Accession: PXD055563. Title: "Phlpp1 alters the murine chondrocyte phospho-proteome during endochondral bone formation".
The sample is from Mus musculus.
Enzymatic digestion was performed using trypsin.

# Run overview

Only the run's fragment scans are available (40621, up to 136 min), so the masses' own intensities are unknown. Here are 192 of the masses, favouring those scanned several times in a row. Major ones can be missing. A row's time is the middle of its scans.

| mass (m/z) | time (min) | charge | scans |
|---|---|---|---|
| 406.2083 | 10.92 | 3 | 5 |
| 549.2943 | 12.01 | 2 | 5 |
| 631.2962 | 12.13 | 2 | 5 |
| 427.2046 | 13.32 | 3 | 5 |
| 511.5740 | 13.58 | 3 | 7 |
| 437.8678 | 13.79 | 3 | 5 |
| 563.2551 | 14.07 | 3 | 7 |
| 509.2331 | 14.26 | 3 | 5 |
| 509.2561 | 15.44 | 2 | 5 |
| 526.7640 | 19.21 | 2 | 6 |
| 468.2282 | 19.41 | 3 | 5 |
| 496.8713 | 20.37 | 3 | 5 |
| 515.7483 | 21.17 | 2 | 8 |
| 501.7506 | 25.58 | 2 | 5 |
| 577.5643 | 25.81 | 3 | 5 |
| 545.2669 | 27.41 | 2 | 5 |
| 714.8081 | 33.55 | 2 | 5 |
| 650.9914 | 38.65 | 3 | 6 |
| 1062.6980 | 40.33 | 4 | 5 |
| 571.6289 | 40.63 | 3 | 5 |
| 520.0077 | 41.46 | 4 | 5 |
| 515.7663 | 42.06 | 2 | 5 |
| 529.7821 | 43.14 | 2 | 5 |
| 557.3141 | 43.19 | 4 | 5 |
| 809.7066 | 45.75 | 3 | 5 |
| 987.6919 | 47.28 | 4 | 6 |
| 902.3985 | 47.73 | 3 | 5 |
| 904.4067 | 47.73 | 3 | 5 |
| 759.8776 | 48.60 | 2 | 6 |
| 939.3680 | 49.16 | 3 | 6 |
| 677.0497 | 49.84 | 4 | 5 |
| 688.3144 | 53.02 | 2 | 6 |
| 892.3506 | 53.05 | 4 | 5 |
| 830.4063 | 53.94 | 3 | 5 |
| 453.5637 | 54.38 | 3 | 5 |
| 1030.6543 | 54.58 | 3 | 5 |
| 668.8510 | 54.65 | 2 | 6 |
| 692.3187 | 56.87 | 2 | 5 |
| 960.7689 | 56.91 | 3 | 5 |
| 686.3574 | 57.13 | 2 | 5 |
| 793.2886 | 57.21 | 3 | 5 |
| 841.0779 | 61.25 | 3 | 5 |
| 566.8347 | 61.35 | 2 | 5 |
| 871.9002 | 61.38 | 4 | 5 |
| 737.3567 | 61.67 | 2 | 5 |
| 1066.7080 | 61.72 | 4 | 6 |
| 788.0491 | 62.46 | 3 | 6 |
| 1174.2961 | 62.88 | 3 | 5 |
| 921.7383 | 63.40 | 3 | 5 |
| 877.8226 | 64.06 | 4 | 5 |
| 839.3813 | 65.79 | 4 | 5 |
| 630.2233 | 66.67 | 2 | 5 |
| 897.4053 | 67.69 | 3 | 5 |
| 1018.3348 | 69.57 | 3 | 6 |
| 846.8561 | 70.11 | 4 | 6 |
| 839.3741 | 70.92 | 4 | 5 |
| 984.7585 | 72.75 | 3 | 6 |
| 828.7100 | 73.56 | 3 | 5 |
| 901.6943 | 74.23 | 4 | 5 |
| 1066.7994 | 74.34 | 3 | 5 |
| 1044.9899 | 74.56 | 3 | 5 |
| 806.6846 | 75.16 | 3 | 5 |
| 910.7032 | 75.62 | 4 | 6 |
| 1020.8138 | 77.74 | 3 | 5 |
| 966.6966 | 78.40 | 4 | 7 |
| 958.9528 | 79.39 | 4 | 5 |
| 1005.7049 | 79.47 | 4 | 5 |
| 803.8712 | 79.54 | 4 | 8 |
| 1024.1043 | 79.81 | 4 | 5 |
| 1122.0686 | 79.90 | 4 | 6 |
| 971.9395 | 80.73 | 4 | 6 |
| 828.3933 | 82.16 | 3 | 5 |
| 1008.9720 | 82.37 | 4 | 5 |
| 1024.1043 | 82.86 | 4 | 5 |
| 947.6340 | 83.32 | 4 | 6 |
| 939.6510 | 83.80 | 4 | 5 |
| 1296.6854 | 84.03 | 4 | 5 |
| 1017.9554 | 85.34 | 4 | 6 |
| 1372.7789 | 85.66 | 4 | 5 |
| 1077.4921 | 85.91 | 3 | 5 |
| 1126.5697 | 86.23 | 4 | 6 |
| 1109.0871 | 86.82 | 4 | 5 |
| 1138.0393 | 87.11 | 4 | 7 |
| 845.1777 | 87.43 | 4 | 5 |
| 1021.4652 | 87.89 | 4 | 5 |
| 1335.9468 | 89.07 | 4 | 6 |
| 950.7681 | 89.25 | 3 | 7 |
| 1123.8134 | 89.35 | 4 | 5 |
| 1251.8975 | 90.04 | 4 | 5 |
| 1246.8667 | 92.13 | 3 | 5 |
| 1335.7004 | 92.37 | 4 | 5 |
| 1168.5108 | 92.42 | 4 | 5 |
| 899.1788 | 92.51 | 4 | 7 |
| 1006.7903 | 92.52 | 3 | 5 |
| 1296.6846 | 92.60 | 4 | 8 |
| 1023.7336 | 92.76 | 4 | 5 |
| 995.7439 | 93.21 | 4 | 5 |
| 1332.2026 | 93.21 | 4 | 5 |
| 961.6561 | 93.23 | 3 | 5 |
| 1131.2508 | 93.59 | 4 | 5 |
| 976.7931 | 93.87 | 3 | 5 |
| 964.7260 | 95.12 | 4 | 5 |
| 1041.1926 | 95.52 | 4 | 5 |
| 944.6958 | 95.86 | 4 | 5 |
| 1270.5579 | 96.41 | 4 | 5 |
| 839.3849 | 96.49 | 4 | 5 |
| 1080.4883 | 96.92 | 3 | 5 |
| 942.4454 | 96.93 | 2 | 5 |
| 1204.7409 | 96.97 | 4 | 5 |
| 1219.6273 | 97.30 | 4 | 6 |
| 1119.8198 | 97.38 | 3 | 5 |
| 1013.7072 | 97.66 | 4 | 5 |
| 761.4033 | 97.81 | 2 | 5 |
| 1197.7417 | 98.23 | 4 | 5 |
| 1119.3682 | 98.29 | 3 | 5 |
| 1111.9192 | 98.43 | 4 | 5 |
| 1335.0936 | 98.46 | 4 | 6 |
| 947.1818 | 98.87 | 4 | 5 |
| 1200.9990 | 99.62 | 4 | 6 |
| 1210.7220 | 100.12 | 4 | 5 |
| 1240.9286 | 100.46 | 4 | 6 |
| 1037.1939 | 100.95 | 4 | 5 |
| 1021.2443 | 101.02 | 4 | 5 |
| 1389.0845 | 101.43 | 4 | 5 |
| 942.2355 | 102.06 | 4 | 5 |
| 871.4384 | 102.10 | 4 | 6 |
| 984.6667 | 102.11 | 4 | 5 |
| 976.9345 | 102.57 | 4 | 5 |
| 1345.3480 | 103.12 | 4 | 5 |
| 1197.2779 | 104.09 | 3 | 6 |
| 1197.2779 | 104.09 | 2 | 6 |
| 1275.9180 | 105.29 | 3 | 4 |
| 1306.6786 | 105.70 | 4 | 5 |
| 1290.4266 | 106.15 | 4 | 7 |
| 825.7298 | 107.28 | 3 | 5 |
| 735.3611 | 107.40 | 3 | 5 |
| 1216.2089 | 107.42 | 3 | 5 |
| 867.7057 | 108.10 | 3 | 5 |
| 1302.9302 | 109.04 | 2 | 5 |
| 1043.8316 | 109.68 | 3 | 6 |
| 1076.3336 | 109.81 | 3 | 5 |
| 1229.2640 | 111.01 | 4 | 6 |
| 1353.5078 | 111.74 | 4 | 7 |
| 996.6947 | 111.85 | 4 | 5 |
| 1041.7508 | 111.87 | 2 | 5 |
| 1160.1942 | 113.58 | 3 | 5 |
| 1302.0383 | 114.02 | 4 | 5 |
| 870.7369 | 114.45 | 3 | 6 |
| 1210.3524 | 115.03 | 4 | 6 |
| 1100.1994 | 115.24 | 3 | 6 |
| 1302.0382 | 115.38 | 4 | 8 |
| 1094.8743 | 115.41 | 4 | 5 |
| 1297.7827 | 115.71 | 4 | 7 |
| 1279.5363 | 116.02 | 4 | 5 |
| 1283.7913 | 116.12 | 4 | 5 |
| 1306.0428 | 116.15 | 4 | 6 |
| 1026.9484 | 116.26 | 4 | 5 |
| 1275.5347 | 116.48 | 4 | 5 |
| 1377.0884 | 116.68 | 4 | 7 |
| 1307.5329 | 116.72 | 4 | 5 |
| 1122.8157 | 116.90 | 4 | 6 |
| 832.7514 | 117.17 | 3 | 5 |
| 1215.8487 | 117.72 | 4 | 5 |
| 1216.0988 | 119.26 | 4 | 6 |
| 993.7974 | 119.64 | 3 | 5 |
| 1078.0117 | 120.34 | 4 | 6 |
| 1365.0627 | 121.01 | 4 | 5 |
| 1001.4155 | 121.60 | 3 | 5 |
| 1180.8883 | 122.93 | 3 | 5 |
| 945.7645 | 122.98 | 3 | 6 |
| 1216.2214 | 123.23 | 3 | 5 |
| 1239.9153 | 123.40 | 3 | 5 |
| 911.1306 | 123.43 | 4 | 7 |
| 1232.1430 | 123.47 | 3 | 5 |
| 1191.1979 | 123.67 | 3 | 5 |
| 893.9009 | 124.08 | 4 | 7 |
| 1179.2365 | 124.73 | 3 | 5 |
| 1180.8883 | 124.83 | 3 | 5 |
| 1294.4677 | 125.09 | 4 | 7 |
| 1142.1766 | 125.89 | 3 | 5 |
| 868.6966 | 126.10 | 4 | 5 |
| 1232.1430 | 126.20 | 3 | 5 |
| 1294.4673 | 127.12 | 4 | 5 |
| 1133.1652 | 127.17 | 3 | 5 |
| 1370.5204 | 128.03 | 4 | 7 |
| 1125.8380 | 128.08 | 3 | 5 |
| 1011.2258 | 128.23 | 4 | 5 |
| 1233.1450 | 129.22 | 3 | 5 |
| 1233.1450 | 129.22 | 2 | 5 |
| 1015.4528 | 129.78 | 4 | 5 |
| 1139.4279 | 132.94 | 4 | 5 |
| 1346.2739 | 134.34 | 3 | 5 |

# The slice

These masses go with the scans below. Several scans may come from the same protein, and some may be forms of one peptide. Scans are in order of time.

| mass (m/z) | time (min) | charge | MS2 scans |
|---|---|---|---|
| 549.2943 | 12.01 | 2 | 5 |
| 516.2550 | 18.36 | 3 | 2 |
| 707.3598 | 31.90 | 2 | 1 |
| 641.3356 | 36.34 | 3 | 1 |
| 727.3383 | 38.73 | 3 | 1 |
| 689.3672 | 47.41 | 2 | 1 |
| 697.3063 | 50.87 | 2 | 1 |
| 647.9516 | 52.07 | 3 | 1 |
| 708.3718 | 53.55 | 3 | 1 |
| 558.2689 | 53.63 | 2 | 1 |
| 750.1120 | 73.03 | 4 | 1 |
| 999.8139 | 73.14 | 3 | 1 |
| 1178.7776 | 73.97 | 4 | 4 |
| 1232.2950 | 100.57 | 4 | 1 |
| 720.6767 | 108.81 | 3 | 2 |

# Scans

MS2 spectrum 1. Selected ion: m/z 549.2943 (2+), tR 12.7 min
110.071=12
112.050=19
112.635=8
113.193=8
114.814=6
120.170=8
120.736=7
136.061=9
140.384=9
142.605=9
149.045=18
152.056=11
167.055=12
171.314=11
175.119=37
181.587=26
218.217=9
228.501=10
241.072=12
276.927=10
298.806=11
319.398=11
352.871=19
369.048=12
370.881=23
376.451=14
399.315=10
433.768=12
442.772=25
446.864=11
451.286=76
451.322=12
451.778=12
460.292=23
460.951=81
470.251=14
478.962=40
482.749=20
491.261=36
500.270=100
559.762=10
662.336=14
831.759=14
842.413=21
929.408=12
Call: unidentified

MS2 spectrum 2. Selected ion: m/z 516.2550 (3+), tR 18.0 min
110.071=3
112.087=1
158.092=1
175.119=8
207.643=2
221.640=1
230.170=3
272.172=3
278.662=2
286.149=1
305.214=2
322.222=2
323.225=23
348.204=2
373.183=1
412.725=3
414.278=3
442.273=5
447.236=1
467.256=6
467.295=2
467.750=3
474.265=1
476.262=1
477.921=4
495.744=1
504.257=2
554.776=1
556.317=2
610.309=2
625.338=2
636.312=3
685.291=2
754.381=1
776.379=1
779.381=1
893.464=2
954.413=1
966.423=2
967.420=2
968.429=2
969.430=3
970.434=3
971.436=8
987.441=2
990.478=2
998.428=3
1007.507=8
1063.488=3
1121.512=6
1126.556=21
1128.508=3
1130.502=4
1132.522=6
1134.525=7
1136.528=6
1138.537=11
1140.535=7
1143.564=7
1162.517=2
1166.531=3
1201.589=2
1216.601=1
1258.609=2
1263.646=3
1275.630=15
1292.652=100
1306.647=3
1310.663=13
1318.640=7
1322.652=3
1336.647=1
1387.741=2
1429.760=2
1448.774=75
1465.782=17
Call: not identified

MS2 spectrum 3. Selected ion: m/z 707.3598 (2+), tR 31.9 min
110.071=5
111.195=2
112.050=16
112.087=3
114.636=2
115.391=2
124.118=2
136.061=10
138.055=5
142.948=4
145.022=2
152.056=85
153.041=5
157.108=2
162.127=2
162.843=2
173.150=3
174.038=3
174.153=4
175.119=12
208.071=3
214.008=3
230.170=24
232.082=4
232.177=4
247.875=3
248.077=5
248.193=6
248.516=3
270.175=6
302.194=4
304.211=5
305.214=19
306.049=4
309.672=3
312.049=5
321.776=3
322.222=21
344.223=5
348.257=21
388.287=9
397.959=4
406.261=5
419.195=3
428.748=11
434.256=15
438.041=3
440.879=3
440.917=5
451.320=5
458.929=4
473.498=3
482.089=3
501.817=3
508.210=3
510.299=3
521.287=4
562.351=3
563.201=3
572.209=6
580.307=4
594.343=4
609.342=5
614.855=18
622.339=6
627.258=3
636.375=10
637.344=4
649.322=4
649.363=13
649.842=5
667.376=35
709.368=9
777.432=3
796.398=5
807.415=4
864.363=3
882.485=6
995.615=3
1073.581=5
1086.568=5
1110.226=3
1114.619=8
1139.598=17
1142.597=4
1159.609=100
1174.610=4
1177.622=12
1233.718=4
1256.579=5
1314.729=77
Call: [TMTpro]-ESTSSS[Phospho]K[TMTpro]
Certainty: fair
Runners-up: [TMTpro]-ESTSS[Phospho]SK[TMTpro] (speculative)
Positional isomers that this scan does not fully resolve.
Ion assignments for the leading candidate:
ion	m/z
y1+	451.320
b1+	434.256
b2+	521.287
b3+	622.339
b4+	709.368
b5+	796.398
y6-H3PO4+	882.485
a1+	406.261
a3+	594.343
cleaved tag	305.214

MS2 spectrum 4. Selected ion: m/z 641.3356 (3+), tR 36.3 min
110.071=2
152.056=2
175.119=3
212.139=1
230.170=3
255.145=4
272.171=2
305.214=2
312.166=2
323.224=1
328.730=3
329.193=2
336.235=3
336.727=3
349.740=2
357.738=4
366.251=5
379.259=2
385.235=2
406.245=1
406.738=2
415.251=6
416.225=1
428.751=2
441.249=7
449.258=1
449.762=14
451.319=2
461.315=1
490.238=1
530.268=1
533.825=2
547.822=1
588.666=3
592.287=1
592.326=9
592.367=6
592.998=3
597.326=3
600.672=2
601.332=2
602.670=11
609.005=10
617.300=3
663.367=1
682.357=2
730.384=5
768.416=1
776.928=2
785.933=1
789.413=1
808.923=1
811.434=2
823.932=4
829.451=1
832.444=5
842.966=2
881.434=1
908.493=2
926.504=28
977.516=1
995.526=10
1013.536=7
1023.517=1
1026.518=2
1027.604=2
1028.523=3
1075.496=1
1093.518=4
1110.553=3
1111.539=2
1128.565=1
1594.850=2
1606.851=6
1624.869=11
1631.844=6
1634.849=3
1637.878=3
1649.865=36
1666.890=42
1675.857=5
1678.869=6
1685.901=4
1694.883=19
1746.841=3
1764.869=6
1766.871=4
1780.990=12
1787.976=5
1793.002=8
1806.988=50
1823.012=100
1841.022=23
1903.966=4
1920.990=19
Call: [TMTpro]-RPRDS[Phospho]PVLSNSGPR
Certainty: firm
Runners-up: none found
Ion assignments:
ion	m/z
y1+	175.119
y2+	272.171
y3+	329.193
y4+	416.225
y5+	530.268
y6+	617.300
y7+	730.384
y8+	829.451
y9+	926.504
b1+	461.315
b3++	357.738
b4++	415.251
y2-NH3+	255.145
y3-NH3+	312.166
y8-H2O+	811.434
y9-H2O+	908.493
y10-H3PO4+	995.526
y10-H2O+	1075.496
y11-H3PO4+	1110.553
y13-H3PO4++	682.357
b4-H2O++	406.245
b4-NH3++	406.738
b5-H3PO4++	449.762
b5-NH3++	490.238
b7-H3PO4++	547.822
b12-H3PO4++	776.928
cleaved tag	305.214

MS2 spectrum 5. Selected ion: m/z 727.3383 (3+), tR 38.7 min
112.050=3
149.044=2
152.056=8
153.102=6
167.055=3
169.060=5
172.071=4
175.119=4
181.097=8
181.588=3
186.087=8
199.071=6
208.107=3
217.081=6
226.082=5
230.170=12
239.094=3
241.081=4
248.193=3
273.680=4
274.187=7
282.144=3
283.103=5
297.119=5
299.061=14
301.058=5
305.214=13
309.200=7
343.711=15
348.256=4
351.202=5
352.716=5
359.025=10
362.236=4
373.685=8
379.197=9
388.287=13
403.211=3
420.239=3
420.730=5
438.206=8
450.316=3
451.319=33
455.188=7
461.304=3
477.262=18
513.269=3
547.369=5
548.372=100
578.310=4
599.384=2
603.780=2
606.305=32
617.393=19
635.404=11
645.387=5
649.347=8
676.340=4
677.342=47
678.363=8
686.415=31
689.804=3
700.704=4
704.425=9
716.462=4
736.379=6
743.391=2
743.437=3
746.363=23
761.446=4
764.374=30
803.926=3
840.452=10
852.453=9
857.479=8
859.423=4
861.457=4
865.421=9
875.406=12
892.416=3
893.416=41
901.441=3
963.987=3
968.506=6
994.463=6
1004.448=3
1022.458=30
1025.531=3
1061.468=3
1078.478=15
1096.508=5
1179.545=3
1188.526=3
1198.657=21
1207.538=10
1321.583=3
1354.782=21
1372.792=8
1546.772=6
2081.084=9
Call: [TMTpro]-EDGLDGLDGEEGFYGFR
Certainty: speculative
Runners-up: none found
Ion assignments:
ion	m/z
y1+	175.119
y6+	746.363
y6++	373.685
y7+	875.406
y7++	438.206
y8+	1004.448
y9+	1061.468
b3+	606.305
a3+	578.310
cleaved tag	305.214

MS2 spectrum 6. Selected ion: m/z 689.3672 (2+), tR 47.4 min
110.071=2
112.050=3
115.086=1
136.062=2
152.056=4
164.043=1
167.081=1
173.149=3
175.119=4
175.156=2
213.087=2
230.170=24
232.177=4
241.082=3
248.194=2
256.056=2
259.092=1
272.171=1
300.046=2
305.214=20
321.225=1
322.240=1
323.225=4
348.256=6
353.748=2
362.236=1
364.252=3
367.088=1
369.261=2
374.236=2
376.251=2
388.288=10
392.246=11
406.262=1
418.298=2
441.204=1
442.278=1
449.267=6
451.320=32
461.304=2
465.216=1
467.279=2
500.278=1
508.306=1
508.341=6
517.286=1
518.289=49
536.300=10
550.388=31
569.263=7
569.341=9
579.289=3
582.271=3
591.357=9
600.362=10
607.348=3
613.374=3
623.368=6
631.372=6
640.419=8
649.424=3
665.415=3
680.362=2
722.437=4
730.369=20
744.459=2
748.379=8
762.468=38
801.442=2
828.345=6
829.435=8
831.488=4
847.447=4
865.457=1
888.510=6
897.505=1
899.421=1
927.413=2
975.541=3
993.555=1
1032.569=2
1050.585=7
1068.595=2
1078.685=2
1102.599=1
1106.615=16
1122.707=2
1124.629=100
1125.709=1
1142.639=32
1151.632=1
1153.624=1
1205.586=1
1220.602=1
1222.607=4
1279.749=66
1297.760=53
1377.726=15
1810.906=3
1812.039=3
Call: [TMTpro]-SGS[Phospho]PDVK[TMTpro]
Certainty: firm
Runners-up: none found
Ion assignments:
ion	m/z
y1+	451.320
y2+	550.388
y3+	665.415
y4+	762.468
b1+	392.246
b2+	449.267
b5+	828.345
b6+	927.413
y4-H2O+	744.459
y5-H3PO4+	831.488
y6-H3PO4+	888.510
b3-H3PO4+	518.289
b5-H3PO4+	730.369
b6-H3PO4+	829.435
a1+	364.252
a6+	899.421
parent-H2O++	680.362
parent+	1377.726
cleaved tag	305.214

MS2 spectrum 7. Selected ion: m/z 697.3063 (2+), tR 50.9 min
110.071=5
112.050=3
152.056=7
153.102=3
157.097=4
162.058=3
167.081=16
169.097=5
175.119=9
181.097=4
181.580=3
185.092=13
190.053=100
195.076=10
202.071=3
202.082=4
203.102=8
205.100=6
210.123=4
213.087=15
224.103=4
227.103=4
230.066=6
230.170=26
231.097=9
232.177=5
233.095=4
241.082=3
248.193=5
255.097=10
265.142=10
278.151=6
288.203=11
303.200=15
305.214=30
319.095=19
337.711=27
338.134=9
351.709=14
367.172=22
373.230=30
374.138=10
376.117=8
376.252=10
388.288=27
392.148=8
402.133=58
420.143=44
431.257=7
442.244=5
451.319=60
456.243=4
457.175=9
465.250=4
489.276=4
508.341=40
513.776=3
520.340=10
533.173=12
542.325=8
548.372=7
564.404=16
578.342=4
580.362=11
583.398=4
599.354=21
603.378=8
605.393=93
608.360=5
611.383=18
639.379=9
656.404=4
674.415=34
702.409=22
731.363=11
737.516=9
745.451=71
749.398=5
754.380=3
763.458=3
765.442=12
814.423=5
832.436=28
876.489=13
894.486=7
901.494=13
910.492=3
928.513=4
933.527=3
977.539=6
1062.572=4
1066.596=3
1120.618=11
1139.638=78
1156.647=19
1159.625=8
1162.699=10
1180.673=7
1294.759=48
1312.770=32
Call: [Acetyl]-M[Oxidation]ETMAS[Phospho]PGK[TMTpro]
Certainty: firm
Runners-up: none found
Ion assignments:
ion	m/z
y1+	451.319
y2+	508.341
y3+	605.393
b1+	190.053
b2+	319.095
b3+	420.143
y4-H3PO4+	674.415
y4-H2O+	754.380
y4-H3PO4++	337.711
y5-H3PO4+	745.451
y5-H3PO4++	373.230
y6-H3PO4+	876.489
y7-H3PO4+	977.539
y7-H3PO4++	489.276
b2-CH4SO+	255.097
b3-H2O+	402.133
b4-H2O+	533.173
a1+	162.058
a3+	392.148
int(ET-CO)	203.102
int(TM-CO)	205.100
int(ET-H2O)	213.087
int(ET)	231.097
int(TM)	233.095
cleaved tag	305.214

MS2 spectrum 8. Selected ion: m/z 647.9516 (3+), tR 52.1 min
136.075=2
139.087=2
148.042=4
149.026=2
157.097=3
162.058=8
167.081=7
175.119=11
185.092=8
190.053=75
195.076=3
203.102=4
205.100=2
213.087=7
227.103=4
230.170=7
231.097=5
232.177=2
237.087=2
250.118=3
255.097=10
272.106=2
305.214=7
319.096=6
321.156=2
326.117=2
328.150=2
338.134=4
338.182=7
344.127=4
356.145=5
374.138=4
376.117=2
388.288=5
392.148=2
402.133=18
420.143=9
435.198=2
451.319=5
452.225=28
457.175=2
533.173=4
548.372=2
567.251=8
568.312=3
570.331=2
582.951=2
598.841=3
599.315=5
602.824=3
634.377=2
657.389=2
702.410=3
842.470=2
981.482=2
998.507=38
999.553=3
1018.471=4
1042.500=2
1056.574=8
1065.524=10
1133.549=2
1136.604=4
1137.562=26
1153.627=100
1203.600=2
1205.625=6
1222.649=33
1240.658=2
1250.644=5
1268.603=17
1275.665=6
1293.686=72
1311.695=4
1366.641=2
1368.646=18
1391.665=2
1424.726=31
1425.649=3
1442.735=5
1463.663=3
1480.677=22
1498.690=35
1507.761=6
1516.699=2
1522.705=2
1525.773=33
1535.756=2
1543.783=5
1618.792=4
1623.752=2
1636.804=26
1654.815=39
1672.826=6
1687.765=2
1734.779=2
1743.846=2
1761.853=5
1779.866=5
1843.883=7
Relative to scan 7, this peptide measures about 548.23 Da heavier. The peaks in common include scan 7's b1+, b2+ and b3+. Shifted by that mass: scan 7's y1+ to 999.553 (y5+ here), y2+ to 1056.574 (y6+ here), y3+ to 1153.627 (y7+ here).
Call: [Acetyl]-M[Oxidation]ETMAS[Phospho]PGK[TMTpro]DNYR
Certainty: firm
Runners-up: none found
Ion assignments:
ion	m/z
y1+	175.119
y2+	338.182
y3+	452.225
y4+	567.251
y5+	999.553
y6+	1056.574
y7+	1153.627
y9+	1391.665
y10+	1522.705
y11+	1623.752
b1+	190.053
b2+	319.096
b3+	420.143
y2-NH3+	321.156
y3-NH3+	435.198
y7-NH3+	1136.604
y7-H2O++	568.312
y8-H3PO4+	1222.649
y9-H3PO4+	1293.686
y10-H3PO4+	1424.726
y11-H3PO4+	1525.773
y12-H3PO4+	1654.815
y12-H2O+	1734.779
b2-CH4SO+	255.097
b3-CH4SO+	356.145
b3-H2O+	402.133
b4-H2O+	533.173
a1+	162.058
a3+	392.148
int(ET-CO)	203.102
int(ET-H2O)	213.087
int(ET)	231.097
int(PGK[TMTpro]D)	702.410
immonium Y	136.075
cleaved tag	305.214

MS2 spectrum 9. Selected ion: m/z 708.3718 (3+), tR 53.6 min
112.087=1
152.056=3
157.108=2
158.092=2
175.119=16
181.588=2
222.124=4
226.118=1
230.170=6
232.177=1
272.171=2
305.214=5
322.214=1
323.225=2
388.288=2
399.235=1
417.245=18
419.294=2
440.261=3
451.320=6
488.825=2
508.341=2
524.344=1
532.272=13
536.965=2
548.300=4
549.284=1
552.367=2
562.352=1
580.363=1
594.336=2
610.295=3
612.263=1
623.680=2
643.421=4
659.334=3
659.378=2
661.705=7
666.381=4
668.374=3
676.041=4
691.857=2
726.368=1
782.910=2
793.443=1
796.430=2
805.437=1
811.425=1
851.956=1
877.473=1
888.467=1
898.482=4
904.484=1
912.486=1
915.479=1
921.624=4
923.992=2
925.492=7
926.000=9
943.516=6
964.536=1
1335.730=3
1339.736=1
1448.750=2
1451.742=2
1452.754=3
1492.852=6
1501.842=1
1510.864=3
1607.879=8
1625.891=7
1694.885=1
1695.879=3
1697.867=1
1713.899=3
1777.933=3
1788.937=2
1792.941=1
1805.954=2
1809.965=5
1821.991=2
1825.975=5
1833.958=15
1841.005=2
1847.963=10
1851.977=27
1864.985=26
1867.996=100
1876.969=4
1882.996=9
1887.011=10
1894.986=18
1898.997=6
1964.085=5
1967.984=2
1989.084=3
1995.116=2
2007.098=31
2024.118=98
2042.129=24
Call: [TMTpro]-RLS[Phospho]SSEK[TMTpro]DDLER
Certainty: good
Runners-up: none found
Ion assignments:
ion	m/z
y1+	175.119
y3+	417.245
y4+	532.272
y9++	691.857
y1-H2O+	157.108
y1-NH3+	158.092
y3-H2O+	399.235
y10-H3PO4+	1451.742
y10-H3PO4++	726.368
y11-H3PO4++	782.910
b3-H3PO4+	643.421
b3-H3PO4++	322.214
b11-H3PO4++	926.000
immonium R-NH3	112.087
cleaved tag	305.214
y10-H3PO4+ isotope	1452.754

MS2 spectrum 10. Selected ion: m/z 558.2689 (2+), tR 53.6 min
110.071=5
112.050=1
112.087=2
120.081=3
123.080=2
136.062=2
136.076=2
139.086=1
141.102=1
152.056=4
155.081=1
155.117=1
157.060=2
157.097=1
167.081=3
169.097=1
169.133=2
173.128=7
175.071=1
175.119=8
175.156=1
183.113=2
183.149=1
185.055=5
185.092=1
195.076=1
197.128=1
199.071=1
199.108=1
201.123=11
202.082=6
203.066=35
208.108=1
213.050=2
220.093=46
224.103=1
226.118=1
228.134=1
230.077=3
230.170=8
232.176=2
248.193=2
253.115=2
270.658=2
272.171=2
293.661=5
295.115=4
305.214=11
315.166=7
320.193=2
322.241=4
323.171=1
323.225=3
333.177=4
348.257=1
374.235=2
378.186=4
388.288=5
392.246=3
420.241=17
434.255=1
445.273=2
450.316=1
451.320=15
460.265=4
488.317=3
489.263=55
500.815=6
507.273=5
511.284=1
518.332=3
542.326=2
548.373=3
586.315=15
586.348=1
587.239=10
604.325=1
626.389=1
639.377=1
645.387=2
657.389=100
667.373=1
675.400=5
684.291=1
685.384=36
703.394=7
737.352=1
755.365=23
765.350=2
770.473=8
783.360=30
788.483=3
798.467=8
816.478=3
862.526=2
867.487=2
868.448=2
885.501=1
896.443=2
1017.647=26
Call: [TMTpro]-DS[Phospho]PVLSN
Certainty: firm
Runners-up: none found
Ion assignments:
ion	m/z
y2+	220.093
y3+	333.177
b1+	420.241
b2+	587.239
b3+	684.291
b4+	783.360
b5+	896.443
y2-H2O+	202.082
y2-NH3+	203.066
y3-H2O+	315.166
y5-H2O+	511.284
b2-H3PO4+	489.263
b3-H3PO4+	586.315
b4-H3PO4+	685.384
b4-H2O+	765.350
b5-H3PO4+	798.467
b6-H3PO4+	885.501
a1+	392.246
a4+	755.365
a5+	868.448
int(PV-CO)	169.133
int(LS-CO)	173.128
int(LS-H2O)	183.113
int(PV)	197.128
int(LS)	201.123
cleaved tag	305.214

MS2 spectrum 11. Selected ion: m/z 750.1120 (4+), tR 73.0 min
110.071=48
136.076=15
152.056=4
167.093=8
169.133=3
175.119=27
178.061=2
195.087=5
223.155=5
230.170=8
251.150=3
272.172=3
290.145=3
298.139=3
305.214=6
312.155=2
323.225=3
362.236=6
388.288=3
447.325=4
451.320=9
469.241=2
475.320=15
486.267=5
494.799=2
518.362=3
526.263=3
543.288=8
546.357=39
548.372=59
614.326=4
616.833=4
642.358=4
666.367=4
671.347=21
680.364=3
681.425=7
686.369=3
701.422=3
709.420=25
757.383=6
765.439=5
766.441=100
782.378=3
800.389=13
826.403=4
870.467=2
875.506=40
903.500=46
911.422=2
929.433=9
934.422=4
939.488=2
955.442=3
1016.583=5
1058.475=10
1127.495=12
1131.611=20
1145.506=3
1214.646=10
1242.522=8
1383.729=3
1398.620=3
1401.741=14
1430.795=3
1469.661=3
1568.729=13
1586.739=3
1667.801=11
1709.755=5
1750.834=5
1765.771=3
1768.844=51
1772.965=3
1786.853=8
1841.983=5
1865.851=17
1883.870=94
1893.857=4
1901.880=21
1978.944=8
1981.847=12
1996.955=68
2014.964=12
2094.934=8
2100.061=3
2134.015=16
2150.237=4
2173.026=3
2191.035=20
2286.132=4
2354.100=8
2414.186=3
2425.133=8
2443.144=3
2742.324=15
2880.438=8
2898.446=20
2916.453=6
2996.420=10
Call: [TMTpro]-GLAYGHIDTVVARDS[Phospho]EEEGAGPVDR
Certainty: firm
Runners-up: none found
Ion assignments:
ion	m/z
y1+	175.119
y2+	290.145
y4+	486.267
y5+	543.288
y6+	614.326
y7+	671.347
y8+	800.389
y9+	929.433
y10+	1058.475
y16+	1765.771
y18+	1981.847
y19+	2094.934
b1+	362.236
b2+	475.320
b3+	546.357
b4+	709.420
b5+	766.441
b6+	903.500
b7+	1016.583
b8+	1131.611
b9++	616.833
b10++	666.367
b11+	1430.795
b14+	1772.965
y4-NH3+	469.241
y5-NH3+	526.263
y8-H2O+	782.378
y9-H2O+	911.422
y11-H3PO4+	1127.495
y12-H3PO4+	1242.522
y13-H3PO4+	1398.620
y14-H3PO4+	1469.661
y15-H3PO4+	1568.729
y16-H3PO4+	1667.801
y17-H3PO4+	1768.844
y18-H3PO4+	1883.870
y19-H3PO4+	1996.955
y20-H3PO4+	2134.015
y21-H3PO4+	2191.035
y22-H3PO4+	2354.100
y23-H3PO4+	2425.133
b9-H2O+	1214.646
b15-H3PO4+	1841.983
b17-H3PO4+	2100.061
b19-H3PO4+	2286.132
b21-H3PO4+	2414.186
a2+	447.325
a3+	518.362
a4+	681.425
a6+	875.506
int(GH-CO)	167.093
int(GH)	195.087
int(HI-CO)	223.155
int(HI)	251.150
int(PVD)	312.155
immonium H	110.071
immonium Y	136.076
cleaved tag	305.214

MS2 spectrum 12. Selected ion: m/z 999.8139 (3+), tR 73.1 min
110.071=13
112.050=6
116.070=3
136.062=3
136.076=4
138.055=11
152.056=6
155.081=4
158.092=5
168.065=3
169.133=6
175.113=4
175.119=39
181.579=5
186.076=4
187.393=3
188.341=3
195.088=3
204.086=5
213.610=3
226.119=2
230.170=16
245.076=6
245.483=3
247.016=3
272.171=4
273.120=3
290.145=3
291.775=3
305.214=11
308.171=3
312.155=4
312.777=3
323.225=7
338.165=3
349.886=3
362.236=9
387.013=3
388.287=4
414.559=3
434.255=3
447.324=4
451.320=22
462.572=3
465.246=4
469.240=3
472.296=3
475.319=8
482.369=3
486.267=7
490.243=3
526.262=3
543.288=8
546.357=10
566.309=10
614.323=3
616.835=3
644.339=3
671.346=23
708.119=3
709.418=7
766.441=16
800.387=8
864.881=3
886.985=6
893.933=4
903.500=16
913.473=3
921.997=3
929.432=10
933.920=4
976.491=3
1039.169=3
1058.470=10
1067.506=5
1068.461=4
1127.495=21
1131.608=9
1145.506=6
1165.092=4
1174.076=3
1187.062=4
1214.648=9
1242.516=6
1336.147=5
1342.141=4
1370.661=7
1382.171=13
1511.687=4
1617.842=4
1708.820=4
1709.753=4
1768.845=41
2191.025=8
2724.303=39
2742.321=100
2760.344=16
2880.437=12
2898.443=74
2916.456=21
Same neutral mass as scan 11, at another charge and at about the same time. The peaks in common include that scan's y2+, y4+, y5+, y6+, y7+, y8+, y9+ and y10+.
Call: [TMTpro]-GLAYGHIDTVVARDS[Phospho]EEEGAGPVDR
Certainty: firm
Runners-up: none found
Ion assignments:
ion	m/z
y1+	175.119
y2+	290.145
y4+	486.267
y5+	543.288
y6+	614.323
y7+	671.346
y8+	800.387
y9+	929.432
y10+	1058.470
y17++	933.920
b1+	362.236
b2+	475.319
b3+	546.357
b4+	709.418
b5+	766.441
b6+	903.500
b8+	1131.608
b8++	566.309
b9++	616.835
b14++	886.985
y1-NH3+	158.092
y2-NH3+	273.120
y4-NH3+	469.240
y5-NH3+	526.262
y11-H3PO4+	1127.495
y12-H3PO4+	1242.516
y17-H3PO4+	1768.845
y20-H3PO4++	1067.506
y21-H3PO4+	2191.025
b9-H2O+	1214.648
a2+	447.324
int(AGP)	226.119
int(GHI)	308.171
int(PVD)	312.155
immonium H	110.071
immonium Y	136.076
cleaved tag	305.214

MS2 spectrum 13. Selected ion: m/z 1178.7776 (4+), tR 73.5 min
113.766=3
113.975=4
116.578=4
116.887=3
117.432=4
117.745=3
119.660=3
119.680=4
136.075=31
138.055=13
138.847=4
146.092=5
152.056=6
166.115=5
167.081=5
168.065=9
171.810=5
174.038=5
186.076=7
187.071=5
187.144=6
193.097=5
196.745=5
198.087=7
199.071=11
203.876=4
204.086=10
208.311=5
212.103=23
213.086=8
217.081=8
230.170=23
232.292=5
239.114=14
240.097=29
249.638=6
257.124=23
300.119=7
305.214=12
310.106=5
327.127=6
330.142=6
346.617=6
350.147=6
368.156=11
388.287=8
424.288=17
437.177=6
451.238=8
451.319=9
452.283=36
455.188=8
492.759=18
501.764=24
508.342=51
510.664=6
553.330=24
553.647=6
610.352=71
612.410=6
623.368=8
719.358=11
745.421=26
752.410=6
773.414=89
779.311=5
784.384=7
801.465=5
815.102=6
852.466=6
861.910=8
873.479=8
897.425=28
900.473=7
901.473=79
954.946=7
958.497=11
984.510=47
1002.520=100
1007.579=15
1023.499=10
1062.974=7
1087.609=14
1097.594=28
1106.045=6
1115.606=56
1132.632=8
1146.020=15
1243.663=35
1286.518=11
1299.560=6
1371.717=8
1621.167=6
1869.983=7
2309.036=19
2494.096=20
Call: [TMTpro]-FTGYQTIQQQSSSETEGEGGNTADAS[Phospho]SEEEGDRVEDGK[TMTpro]
Certainty: tentative
Runners-up: [TMTpro]-FTGYQTIQQQSSSETEGEGGNTADASS[Phospho]EEEGDRVEDGK[TMTpro] (tentative)
Positional isomers that this scan does not fully resolve.
Ion assignments for the leading candidate:
ion	m/z
y1+	451.319
y2+	508.342
y3+	623.368
y4+	752.410
y6+	1007.579
y10++	719.358
b1+	452.283
b2+	553.330
b3+	610.352
b4+	773.414
b5+	901.473
b6+	1002.520
b7+	1115.606
b8+	1243.663
b9+	1371.717
y13-H3PO4++	861.910
y14-H3PO4++	897.425
y15-H3PO4++	954.946
y20-H3PO4+	2309.036
b6-H2O+	984.510
b7-H2O+	1097.594
a1+	424.288
a4+	745.421
a5+	873.479
a7+	1087.609
int(EG)	187.071
int(SE-H2O)	199.071
int(SE)	217.081
int(QQ)	257.124
int(GGNT)	330.142
immonium Y	136.075
cleaved tag	305.214

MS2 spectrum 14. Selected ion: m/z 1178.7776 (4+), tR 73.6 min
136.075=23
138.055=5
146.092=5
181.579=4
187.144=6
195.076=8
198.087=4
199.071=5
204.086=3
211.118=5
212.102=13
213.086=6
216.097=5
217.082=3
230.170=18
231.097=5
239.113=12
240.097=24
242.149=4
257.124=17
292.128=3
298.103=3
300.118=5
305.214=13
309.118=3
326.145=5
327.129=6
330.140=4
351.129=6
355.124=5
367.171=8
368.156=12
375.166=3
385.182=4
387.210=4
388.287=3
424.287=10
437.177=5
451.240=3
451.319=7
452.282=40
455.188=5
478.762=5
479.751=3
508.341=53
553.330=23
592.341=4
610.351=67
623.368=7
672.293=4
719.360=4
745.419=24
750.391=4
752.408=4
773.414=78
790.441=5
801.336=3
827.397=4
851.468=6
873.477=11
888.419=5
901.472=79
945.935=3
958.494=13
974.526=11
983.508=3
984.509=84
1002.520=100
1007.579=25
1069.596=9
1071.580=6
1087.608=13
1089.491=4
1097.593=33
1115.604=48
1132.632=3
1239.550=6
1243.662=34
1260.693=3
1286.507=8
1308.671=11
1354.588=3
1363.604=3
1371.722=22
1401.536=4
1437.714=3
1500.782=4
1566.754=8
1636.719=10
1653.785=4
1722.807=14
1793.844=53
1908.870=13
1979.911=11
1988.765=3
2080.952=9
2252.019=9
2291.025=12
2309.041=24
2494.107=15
Call: [TMTpro]-FTGYQTIQQQSSSETEGEGGNTADAS[Phospho]SEEEGDRVEDGK[TMTpro]
Certainty: good
Runners-up: none found
Ion assignments:
ion	m/z
y1+	451.319
y2+	508.341
y3+	623.368
y4+	752.408
y6+	1007.579
y9+	1308.671
y10+	1437.714
y10++	719.360
y11+	1566.754
y12+	1653.785
y12++	827.397
b1+	452.282
b2+	553.330
b3+	610.351
b4+	773.414
b5+	901.472
b6+	1002.520
b7+	1115.604
b8+	1243.662
b9+	1371.722
y13-H3PO4+	1722.807
y14-H3PO4+	1793.844
y15-H3PO4+	1908.870
y16-H3PO4+	1979.911
y17-H3PO4+	2080.952
y19-H3PO4+	2252.019
y20-H3PO4+	2309.041
b3-H2O+	592.341
b6-H2O+	984.509
b7-H2O+	1097.593
a1+	424.287
a4+	745.419
a5+	873.477
a6+	974.526
a7+	1087.608
int(QS-H2O)	198.087
int(SE-H2O)	199.071
int(ET-H2O)	213.086
int(QS)	216.097
int(SE)	217.082
int(ET)	231.097
int(IQ)	242.149
int(QQ)	257.124
int(YQ)	292.128
int(GGNT)	330.140
int(QQQ)	385.182
immonium Y	136.075
cleaved tag	305.214

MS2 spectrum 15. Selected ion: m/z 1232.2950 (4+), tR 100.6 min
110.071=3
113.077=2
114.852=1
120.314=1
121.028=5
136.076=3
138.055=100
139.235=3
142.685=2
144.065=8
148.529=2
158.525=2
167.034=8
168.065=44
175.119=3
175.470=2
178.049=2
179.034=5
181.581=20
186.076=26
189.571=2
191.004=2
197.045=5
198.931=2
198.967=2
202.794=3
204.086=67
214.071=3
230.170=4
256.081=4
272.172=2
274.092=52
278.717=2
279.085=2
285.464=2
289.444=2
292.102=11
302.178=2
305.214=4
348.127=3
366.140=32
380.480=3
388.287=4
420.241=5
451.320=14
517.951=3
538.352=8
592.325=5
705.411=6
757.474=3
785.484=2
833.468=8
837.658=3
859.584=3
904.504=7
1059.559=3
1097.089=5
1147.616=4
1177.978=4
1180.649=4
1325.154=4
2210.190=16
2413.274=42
Call: [TMTpro]-DATIQAYLSSGNFSK[TMTpro] carrying about 2716 Da of N-glycan of unsettled composition
Certainty: good
Runners-up: none found
Ion assignments:
ion	m/z
y1+	451.320
y2+	538.352
b1+	420.241
b3+	592.325
b4+	705.411
b5+	833.468
b6+	904.504
b8+	1180.649
ox HexNAc fragment	138.055
ox HexNAc fragment	144.065
ox HexNAc-2H2O	168.065
ox HexNAc-H2O	186.076
ox HexNAc	204.086
ox NeuAc-H2O	274.092
ox NeuAc	292.102
ox HexHexNAc	366.140
Y0+	2210.190
Y1+	2413.274
immonium Y	136.076
cleaved tag	305.214

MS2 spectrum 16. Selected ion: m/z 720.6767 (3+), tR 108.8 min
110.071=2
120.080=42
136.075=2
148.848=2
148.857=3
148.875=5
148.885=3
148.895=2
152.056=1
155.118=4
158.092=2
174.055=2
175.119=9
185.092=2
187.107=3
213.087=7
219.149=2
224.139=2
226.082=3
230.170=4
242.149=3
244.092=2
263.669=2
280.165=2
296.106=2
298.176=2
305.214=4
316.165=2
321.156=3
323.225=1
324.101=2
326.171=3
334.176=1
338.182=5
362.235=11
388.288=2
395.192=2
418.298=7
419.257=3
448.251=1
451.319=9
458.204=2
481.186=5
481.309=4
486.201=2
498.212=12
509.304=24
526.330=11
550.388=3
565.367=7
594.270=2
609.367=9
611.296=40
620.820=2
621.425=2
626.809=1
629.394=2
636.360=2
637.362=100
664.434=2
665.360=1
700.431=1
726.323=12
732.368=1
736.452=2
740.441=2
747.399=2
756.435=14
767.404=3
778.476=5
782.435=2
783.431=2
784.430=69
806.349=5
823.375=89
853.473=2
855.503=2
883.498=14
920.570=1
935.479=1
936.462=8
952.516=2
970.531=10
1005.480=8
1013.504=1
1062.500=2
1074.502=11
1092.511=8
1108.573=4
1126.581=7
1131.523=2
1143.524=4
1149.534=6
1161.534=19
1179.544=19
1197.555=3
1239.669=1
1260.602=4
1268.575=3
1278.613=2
Call: [TMTpro]-GFQFVSSS[Phospho]LPDIC[Carbamidomethyl]YR
Certainty: fair
Runners-up: [TMTpro]-GFQFVSS[Phospho]SLPDIC[Carbamidomethyl]YR (speculative)
Positional isomers that this scan does not fully resolve.
Ion assignments for the leading candidate:
ion	m/z
y1+	175.119
y2+	338.182
y3+	498.212
y4+	611.296
y5+	726.323
y6+	823.375
y7+	936.462
b1+	362.235
b2+	509.304
b3+	637.362
b4+	784.430
b5+	883.498
b6+	970.531
y1-NH3+	158.092
y2-NH3+	321.156
y3-NH3+	481.186
y4-NH3+	594.270
y6-NH3+	806.349
y8-H3PO4+	1005.480
y9-H3PO4+	1092.511
y10-H3PO4+	1179.544
y11-H3PO4+	1278.613
b4-NH3+	767.404
b6-H2O+	952.516
b8-H3PO4+	1126.581
b9-H3PO4+	1239.669
a2+	481.309
a3+	609.367
a4+	756.435
a5+	855.503
int(PD-CO)	185.092
int(VS)	187.107
int(PD)	213.087
int(C[Carbamidomethyl]Y-CO)	296.106
int(FVS-H2O)	316.165
int(C[Carbamidomethyl]Y)	324.101
int(LPD)	326.171
int(FVS)	334.176
int(PDIC[Carbamidomethyl])	486.201
immonium F	120.080
immonium Y	136.075
cleaved tag	305.214

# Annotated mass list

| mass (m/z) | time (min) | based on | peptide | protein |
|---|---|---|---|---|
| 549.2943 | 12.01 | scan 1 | unknown | - |
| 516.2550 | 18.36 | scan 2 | unknown | - |
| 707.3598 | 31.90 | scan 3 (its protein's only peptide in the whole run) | [TMTpro]-ESTSSS[Phospho]K[TMTpro] (site uncertain) | Apol7d (rests on one peptide) |
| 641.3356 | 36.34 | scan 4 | [TMTpro]-RPRDS[Phospho]PVLSNSGPR | Atp13a1 |
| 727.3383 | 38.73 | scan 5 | [TMTpro]-EDGLDGLDGEEGFYGFR (only a guess) | Col6a5, if the peptide is right |
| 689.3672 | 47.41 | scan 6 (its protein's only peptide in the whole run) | [TMTpro]-SGS[Phospho]PDVK[TMTpro] | Satb2 (rests on one peptide) |
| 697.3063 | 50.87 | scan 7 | [Acetyl]-M[Oxidation]ETMAS[Phospho]PGK[TMTpro] | Kpna6 |
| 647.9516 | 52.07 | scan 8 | [Acetyl]-M[Oxidation]ETMAS[Phospho]PGK[TMTpro]DNYR | Kpna6 |
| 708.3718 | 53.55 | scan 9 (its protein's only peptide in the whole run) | [TMTpro]-RLS[Phospho]SSEK[TMTpro]DDLER | Zzz3 (rests on one peptide) |
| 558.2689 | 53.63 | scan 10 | [TMTpro]-DS[Phospho]PVLSN | Atp13a1 |
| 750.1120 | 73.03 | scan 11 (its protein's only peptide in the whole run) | [TMTpro]-GLAYGHIDTVVARDS[Phospho]EEEGAGPVDR | Pja1 (rests on one peptide) |
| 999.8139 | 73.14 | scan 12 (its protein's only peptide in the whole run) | [TMTpro]-GLAYGHIDTVVARDS[Phospho]EEEGAGPVDR | Pja1 (rests on one peptide) |
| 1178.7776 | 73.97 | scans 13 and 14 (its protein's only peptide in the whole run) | [TMTpro]-FTGYQTIQQQSSSETEGEGGNTADAS[Phospho]SEEEGDRVEDGK[TMTpro] | Hdgfl3 (rests on one peptide) |
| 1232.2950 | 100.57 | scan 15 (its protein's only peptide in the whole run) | [TMTpro]-DATIQAYLSSGNFSK[TMTpro] carrying about 2716 Da of N-glycan of unsettled composition | Lamp1 (rests on one peptide) |
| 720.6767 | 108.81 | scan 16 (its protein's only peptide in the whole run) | [TMTpro]-GFQFVSSS[Phospho]LPDIC[Carbamidomethyl]YR (site uncertain) | Cnbp (rests on one peptide) |

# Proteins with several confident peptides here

- Scans 4 and 10: 2 peptides of Endoplasmic reticulum transmembrane helix translocase (Atp13a1, Q9EPE9). These scans cover residues 892-905 of its 1200 residues.
- Scans 7 and 8: 2 peptides of Importin subunit alpha-7 (Kpna6, O35345). These scans cover residues 1-13 of its 536 residues.